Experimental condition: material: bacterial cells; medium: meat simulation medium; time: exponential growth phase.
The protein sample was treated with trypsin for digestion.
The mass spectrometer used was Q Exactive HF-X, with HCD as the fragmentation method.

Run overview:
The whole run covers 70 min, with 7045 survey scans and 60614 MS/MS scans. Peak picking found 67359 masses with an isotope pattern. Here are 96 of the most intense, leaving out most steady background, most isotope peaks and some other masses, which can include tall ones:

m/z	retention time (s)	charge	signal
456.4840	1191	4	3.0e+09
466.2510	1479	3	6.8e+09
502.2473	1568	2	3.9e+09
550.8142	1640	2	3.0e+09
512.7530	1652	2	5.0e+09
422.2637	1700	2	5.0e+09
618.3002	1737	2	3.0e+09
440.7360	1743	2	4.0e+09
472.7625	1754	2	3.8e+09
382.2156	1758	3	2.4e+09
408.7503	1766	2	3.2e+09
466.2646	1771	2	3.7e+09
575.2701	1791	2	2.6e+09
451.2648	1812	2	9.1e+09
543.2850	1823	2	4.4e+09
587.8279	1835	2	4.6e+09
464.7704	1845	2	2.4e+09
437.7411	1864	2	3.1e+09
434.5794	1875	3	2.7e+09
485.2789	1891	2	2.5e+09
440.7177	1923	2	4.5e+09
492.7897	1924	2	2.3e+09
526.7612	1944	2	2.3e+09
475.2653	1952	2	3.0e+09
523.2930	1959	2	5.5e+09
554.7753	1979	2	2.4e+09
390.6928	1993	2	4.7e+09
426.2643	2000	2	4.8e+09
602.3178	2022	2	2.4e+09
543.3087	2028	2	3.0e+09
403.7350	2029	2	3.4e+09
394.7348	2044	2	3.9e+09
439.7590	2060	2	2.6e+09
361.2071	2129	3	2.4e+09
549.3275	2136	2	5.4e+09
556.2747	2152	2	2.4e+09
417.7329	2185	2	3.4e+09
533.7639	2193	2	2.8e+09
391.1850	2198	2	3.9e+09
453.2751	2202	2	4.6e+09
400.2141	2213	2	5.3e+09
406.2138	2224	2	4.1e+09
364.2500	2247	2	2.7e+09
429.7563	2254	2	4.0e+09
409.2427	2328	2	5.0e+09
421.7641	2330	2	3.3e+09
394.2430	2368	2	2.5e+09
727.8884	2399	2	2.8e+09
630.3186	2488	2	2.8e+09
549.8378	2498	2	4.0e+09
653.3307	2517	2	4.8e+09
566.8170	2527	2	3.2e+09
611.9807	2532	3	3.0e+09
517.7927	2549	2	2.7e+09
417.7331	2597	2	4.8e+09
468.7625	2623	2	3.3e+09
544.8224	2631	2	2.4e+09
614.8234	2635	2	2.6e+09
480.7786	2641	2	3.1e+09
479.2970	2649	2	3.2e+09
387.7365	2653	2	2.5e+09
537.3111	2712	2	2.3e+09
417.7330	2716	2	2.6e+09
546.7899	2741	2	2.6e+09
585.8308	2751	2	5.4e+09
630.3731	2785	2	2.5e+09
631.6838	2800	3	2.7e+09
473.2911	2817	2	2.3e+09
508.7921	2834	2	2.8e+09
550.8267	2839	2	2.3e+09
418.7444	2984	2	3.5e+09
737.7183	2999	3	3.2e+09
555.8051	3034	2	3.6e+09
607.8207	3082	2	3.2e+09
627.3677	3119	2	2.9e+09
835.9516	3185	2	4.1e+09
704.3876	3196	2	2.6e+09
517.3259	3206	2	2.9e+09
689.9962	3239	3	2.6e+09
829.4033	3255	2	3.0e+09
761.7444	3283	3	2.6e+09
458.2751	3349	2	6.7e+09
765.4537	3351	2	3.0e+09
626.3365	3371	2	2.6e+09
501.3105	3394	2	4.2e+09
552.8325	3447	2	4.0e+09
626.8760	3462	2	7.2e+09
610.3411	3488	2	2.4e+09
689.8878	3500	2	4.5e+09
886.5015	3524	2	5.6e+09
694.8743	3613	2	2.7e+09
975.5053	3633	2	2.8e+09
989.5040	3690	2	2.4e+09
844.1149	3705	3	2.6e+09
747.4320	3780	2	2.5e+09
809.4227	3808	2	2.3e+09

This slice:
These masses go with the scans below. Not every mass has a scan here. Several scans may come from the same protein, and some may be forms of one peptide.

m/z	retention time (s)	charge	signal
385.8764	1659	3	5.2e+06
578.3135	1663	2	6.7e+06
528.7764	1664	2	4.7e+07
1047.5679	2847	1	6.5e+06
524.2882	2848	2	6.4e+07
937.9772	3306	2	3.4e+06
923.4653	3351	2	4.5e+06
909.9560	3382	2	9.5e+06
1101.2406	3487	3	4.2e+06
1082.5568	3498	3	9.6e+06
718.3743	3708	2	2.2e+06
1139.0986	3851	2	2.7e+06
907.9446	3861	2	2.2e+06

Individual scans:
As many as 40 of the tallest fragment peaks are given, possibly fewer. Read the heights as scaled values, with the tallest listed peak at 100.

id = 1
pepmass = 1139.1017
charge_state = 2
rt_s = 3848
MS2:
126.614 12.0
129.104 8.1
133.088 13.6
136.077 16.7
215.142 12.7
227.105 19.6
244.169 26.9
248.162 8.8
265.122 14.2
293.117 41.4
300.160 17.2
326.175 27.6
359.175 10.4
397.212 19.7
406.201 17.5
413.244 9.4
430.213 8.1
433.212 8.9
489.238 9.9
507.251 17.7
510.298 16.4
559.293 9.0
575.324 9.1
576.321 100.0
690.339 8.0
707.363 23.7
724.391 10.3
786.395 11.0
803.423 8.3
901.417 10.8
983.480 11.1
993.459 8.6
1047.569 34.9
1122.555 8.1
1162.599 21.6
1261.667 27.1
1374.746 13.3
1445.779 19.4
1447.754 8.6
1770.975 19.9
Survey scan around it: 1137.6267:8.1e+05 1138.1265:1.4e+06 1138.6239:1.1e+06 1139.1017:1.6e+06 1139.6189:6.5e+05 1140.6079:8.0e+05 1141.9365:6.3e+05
Annotated peaks: b2 (293.117); y9 (1047.569); int. PEV (326.175); y11 (1261.667); y2 (244.169); y10 (1162.599); y16 (1770.975); int. PEVA (397.212); y13 (1445.779); b4 (507.251); b3 (406.201); int. EVA (300.160); Y immonium (136.077); int. PEVAI (510.298); a2 (265.122); y12 (1374.746); b4-H2O (489.238); int. EVAI (413.244); y5 (575.324); y1-H2O (129.104)
Top hit: YELTPEVAIVDPEFVMTVPK
Est. probability: 0.99
Runners-up: -

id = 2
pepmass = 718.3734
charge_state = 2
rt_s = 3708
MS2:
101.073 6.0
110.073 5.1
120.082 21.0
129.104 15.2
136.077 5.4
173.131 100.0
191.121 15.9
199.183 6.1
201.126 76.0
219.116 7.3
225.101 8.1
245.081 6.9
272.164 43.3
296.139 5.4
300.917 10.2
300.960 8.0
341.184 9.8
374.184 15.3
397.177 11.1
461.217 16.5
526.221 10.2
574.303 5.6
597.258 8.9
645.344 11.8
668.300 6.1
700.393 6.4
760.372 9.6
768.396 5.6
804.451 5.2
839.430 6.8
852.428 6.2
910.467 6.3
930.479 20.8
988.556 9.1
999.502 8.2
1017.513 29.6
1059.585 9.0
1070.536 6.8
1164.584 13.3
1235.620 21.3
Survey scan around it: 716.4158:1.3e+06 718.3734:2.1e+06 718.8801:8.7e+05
Annotated peaks: a2 (173.131); b2 (201.126); b3 (272.164); y10 (1017.513); y12 (1235.620); F immonium (120.082); y9 (930.479); y4 (461.217); y3 (374.184); y11 (1164.584); y6 (645.344); y7 (760.372); y10-H2O (999.502); int. SH (225.101); y2-H2O (219.116); y5 (574.303); int. SHA (296.139); H immonium (110.073)
Top hit: TVAFSGLDALSHAF
Est. probability: 0.99
Runners-up: -

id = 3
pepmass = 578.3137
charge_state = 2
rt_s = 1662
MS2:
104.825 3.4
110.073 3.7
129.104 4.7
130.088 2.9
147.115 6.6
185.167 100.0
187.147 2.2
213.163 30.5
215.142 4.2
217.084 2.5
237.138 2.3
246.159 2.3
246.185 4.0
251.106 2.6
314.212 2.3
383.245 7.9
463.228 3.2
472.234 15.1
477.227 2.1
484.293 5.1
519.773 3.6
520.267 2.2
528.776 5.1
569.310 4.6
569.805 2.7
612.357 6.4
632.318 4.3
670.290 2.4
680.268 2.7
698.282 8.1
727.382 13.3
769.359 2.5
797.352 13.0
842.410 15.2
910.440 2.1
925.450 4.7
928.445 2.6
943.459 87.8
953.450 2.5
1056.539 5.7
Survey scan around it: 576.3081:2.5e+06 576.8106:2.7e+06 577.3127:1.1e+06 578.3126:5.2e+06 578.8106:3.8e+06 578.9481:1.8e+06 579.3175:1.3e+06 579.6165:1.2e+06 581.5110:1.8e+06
Annotated peaks: a2 (185.167); y8 (943.459); b2 (213.163); y7 (842.410); y8^2 (472.234); y6 (727.382); y3 (383.245); y1 (147.115); y5 (612.357); y9 (1056.539); y4 (484.293); y9^2 (528.776); y8-H2O (925.450); y1-H2O (129.104); precursor-H2O^2 (569.310); int. IT (215.142); y2 (246.185); H immonium (110.073); y9-H2O^2 (519.773); y8-H2O^2 (463.228); y1-NH3 (130.088); int. TD (217.084); b3 (314.212); int. HV (237.138); int. IT-CO (187.147); y9-NH3^2 (520.267); b8 (910.440)
Top hit: VITDDQTHVK
Est. probability: 0.99
Runners-up: -

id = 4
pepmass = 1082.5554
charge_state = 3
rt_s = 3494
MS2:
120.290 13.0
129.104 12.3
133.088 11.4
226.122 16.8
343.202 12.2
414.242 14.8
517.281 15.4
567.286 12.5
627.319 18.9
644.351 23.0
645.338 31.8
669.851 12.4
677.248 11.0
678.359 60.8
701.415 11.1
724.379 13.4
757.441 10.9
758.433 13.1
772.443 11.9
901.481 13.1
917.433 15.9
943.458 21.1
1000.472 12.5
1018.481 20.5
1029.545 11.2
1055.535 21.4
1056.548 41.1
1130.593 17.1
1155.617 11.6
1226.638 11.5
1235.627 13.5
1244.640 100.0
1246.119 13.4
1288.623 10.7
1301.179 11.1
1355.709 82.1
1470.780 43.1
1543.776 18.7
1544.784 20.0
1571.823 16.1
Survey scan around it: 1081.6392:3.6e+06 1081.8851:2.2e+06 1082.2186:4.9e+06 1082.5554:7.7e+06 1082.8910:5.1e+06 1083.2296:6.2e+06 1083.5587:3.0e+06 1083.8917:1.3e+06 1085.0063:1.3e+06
Annotated peaks: y24^2 (1244.640); y12-H2O (1355.709); y12-H2O^2 (678.359); y13 (1470.780); y9 (1056.548); b6 (644.351); y8 (943.458); b6-NH3 (627.319); y14 (1571.823); y24-H2O^2 (1235.627); y1-H2O (129.104); b3 (343.202); y10 (1155.617); y25^2 (1301.179); b7 (757.441)
Top hit: LTQMVAIPTTSGTGSEVTPFAVITDDQTHVK selected as M+1
Est. probability: 0.85
Runners-up: -

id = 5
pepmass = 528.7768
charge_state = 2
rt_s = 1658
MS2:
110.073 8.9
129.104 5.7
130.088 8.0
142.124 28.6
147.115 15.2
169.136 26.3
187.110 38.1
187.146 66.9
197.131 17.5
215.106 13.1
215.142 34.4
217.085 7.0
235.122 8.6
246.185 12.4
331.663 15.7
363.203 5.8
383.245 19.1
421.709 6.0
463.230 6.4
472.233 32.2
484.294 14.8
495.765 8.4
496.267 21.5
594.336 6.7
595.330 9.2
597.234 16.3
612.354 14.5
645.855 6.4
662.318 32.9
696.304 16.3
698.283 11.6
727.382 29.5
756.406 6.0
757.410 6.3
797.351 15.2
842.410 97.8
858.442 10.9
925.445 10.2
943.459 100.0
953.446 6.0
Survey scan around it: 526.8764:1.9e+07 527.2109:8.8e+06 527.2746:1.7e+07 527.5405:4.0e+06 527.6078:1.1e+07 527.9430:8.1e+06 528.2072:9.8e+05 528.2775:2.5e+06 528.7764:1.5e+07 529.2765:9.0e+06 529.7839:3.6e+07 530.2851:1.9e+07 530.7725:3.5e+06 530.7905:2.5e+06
Relative to scan 3, this peptide measures about 99.07 Da lighter. The two peak together, so the shorter may have broken off the longer in the ion source. Shared peaks include that scan's y2, y3, y4, y5, y6, y7, y8 and y8^2. Moved by the same mass: scan 3's b3 to 215.142 (b2 here).
Annotated peaks: y8 (943.459); y7 (842.410); a2 (187.146); b2 (215.142); y8^2 (472.233); y6 (727.382); y3 (383.245); b2-H2O (197.131); y1 (147.115); y4 (484.294); y5 (612.354); y2 (246.185); y8-H2O (925.445); y5-NH3 (595.330); H immonium (110.073); y1-NH3 (130.088); int. TD (217.085); y8-H2O^2 (463.230); y7^2 (421.709); y1-H2O (129.104)
Top hit: ITDDQTHVK
Est. probability: 0.99
Runners-up: -

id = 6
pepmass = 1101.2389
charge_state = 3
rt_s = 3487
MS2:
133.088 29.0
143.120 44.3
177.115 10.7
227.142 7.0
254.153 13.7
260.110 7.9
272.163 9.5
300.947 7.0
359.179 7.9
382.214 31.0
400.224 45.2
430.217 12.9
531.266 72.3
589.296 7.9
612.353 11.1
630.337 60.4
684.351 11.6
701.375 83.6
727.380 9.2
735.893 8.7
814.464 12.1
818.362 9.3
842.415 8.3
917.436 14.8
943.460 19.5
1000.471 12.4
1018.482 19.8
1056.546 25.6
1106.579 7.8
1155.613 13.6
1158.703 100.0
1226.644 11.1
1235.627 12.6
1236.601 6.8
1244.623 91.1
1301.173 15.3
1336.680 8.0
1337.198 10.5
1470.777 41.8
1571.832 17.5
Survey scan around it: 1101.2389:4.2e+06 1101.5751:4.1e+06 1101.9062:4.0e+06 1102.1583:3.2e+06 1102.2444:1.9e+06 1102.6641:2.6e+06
Compared with scan 3, this peptide measures about 2146.08 Da heavier. Shared peaks include that scan's y5, y6, y7, y8 and y9.
Annotated peaks: y24^2 (1244.623); b6 (701.375); b4 (531.266); b5 (630.337); b3 (400.224); a1 (143.120); y13 (1470.777); b3-H2O (382.214); y9 (1056.546); y8 (943.460); y14 (1571.832); y25^2 (1301.173); b2-H2O (254.153); y10 (1155.613); int. QMVA (430.217); y24-H2O^2 (1235.627); b7 (814.464); b6-NH3 (684.351); y5 (612.353); y11 (1226.644); b2 (272.163); y6 (727.380); y13^2 (735.893); y7 (842.415); y26^2 (1336.680); int. QM (260.110); int. QMV (359.179)
Top hit: [+57.0215]-LTQMVAIPTTSGTGSEVTPFAVITDDQTHVK
Est. probability: 0.75
Runners-up: -

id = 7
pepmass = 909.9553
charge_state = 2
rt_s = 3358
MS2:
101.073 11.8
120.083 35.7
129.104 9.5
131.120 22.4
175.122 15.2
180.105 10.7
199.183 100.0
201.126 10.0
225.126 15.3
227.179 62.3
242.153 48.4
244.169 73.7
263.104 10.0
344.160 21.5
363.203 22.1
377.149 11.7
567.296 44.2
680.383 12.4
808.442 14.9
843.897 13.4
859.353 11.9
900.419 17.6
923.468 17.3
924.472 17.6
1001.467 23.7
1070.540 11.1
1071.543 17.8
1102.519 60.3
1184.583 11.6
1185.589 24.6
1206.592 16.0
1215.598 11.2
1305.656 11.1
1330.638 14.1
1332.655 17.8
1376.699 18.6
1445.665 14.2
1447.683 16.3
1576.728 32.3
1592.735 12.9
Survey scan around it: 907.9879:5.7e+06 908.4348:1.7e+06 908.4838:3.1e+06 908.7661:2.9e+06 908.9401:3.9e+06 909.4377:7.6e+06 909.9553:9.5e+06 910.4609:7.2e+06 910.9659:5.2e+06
Annotated peaks: a2 (199.183); y2 (244.169); b2 (227.179); y9 (1102.519); F immonium (120.083); y8 (1001.467); y7 (900.419); y12 (1445.665); y11 (1330.638); y13 (1592.735); Q immonium (101.073); y10 (1215.598); int. FD (263.104); y1-H2O (129.104)
Top hit: LIFDN[+0.9840]LTTSYQYDPK
Est. probability: 0.99
Runners-up: -

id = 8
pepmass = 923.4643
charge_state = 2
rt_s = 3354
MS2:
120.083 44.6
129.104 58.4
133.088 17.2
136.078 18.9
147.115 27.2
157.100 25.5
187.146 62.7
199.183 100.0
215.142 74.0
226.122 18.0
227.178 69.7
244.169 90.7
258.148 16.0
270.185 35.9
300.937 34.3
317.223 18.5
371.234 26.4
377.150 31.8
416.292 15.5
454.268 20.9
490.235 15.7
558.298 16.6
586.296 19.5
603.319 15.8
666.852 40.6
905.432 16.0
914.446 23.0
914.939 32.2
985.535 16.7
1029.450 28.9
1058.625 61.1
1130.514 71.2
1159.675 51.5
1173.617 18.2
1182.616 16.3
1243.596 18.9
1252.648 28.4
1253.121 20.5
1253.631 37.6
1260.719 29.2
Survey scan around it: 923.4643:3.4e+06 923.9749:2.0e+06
Annotated peaks: a2 (199.183); y2 (244.169); int. LT (215.142); y9 (1130.514); b2 (227.178); int. LT-CO (187.146); y1-H2O (129.104); F immonium (120.083); precursor-NH3^2 (914.939); int. FDN (377.150); y1 (147.115); b5-NH3 (586.296); Y immonium (136.078); y10 (1243.596); b5 (603.319); int. IFDN (490.235)
Top hit: LIFDNLTTS[+27.9949]YQYDPK
Est. probability: 0.25
Runners-up: LIFDNLTT[+27.9949]SYQYDPK - 0.10
The peaks do not settle the modification site.

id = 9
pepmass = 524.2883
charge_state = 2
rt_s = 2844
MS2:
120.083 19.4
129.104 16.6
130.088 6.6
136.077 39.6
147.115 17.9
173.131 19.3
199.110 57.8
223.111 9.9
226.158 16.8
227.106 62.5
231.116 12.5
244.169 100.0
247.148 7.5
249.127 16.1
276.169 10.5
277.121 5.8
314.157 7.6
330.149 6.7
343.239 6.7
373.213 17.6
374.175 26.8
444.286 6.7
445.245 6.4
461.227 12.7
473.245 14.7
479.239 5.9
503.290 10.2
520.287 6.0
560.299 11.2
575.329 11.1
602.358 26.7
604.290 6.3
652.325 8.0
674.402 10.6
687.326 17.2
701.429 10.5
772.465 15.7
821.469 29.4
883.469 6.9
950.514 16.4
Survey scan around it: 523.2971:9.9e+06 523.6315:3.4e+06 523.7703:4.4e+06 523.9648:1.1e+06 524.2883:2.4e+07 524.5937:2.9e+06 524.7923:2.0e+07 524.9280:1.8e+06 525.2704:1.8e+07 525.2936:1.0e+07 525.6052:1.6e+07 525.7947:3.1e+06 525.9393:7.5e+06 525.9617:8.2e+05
Annotated peaks: y2 (244.169); b2 (227.106); a2 (199.110); y7 (821.469); b3 (374.175); F immonium (120.083); y1 (147.115); b6-H2O (687.326); y2-H2O (226.158); y1-H2O (129.104); y8 (950.514); int. EF-CO (249.127); b4 (473.245); y5 (575.329); y6 (674.402); int. FV (247.148); y4 (444.286); y3 (343.239); y1-NH3 (130.088); b5 (604.290); int. FVMT (479.239); int. EF (277.121)
Top hit: PEFVMTVPK
Est. probability: 0.99
Runners-up: -

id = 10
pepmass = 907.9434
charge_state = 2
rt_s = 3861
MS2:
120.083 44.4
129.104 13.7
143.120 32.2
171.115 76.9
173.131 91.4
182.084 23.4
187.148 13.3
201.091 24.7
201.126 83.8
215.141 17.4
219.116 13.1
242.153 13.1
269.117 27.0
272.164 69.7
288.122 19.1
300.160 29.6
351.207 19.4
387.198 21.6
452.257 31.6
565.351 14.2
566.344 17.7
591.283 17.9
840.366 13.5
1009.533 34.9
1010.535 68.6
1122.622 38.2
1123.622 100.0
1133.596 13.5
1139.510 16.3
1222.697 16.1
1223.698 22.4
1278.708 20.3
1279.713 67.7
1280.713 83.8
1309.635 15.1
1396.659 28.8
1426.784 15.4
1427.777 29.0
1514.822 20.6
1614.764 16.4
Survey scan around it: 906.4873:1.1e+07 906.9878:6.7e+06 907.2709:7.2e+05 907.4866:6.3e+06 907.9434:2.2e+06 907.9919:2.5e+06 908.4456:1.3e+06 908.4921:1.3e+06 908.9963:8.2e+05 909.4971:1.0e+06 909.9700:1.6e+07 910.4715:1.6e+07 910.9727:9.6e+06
Compared with scan 2, this peptide measures about 379.14 Da heavier. Shared peaks include scan 2's b2 and b3. Shifted by that mass: scan 2's y4 to 840.366 (y7 here), y7 to 1139.510 (y10 here), y10 to 1396.659 (y13 here), y12 to 1614.764 (y15 here).
Annotated peaks: a2 (173.131); b2 (201.126); b3 (272.164); F immonium (120.083); int. LDA (300.160); y13 (1396.659); y2 (269.117); y1 (182.084); y15 (1614.764); y10 (1139.510); y7 (840.366)
Top hit: TVAFSGLDALSHAFESY
Est. probability: 0.90
Runners-up: -

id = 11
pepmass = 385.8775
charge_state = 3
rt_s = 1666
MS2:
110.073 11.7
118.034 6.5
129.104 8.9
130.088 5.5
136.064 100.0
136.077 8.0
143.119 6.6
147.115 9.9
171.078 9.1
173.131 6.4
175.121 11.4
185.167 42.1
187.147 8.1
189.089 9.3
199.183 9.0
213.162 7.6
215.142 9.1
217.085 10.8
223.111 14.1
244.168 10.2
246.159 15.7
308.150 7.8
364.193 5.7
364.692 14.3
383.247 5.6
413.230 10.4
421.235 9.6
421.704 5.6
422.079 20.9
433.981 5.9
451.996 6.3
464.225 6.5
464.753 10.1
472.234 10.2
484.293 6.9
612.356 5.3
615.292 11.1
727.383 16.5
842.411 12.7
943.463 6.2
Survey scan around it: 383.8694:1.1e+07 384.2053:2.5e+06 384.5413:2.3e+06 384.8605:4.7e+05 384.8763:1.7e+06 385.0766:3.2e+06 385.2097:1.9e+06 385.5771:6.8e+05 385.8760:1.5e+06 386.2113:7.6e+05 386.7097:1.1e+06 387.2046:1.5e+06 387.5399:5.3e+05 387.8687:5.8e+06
Same neutral mass as scan 3, at another charge and at about the same time. Shared peaks include that scan's y1, y3, y4, y5, y6, y7, y8 and y8^2.
Annotated peaks: a2 (185.167); y6 (727.383); y7 (842.411); H immonium (110.073); y8^2 (472.234); y1 (147.115); y1-H2O (129.104); b2 (213.162); y4 (484.293); y8 (943.463); y6^2 (364.193); y3 (383.247); y7^2 (421.704); y1-NH3 (130.088); y5 (612.356)
Top hit: VITDDQTHVK
Est. probability: 0.99
Runners-up: -

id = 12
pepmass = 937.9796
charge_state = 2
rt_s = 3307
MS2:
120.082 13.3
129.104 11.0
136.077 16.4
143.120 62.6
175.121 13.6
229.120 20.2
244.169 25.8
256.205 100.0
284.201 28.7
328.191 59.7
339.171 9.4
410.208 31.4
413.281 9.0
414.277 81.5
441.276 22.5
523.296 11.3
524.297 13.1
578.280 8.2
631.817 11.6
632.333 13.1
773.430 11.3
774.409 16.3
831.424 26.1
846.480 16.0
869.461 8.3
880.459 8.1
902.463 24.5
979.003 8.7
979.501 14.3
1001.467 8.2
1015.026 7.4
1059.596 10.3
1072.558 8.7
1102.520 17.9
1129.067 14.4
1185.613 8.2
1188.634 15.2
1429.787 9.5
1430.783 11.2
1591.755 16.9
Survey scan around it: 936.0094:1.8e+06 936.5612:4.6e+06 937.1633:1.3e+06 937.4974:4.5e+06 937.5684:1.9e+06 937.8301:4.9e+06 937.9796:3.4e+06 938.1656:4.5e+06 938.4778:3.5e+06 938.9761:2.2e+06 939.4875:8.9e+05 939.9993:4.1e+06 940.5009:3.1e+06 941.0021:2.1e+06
Annotated peaks: a2 (256.205); a1 (143.120); b2 (284.201); y2 (244.169); y9 (1102.520); y13 (1591.755); Y immonium (136.077); F immonium (120.082); b6 (773.430); y1-H2O (129.104); y8 (1001.467)
Top hit: [+57.0215]-LIFDNLTTSYQYDPK
Est. probability: 0.35
Runners-up: -

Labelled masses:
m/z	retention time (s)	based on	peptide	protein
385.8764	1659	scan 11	VITDDQTHVK	adhE
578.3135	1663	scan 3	VITDDQTHVK	adhE
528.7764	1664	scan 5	ITDDQTHVK	adhE
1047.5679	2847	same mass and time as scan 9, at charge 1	PEFVMTVPK	adhE
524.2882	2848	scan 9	PEFVMTVPK	adhE
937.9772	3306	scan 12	[+57.0215]-LIFDNLTTSYQYDPK (only a guess)	adhE, if the peptide is right
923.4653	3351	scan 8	LIFDNLTTS[+27.9949]YQYDPK (only a guess)	adhE, if the peptide is right
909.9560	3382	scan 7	LIFDN[+0.9840]LTTSYQYDPK	adhE
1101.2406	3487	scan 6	[+57.0215]-LTQMVAIPTTSGTGSEVTPFAVITDDQTHVK (uncertain)	adhE, if the peptide is right
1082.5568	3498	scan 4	LTQMVAIPTTSGTGSEVTPFAVITDDQTHVK selected as M+1	adhE
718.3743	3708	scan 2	TVAFSGLDALSHAF	adhE
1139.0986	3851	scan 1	YELTPEVAIVDPEFVMTVPK	adhE
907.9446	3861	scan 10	TVAFSGLDALSHAFESY	adhE

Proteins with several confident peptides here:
- Scans 1, 2, 3, 4, 5, 7, 9, 10 and 11: 8 peptides of Aldehyde-alcohol dehydrogenase (adhE, A0A9Q3SXY5). These scans cover residues 624-654, 660-679, 681-697 and 716-730 of its 900 residues. Scans 6, 8 and 12 may belong here too.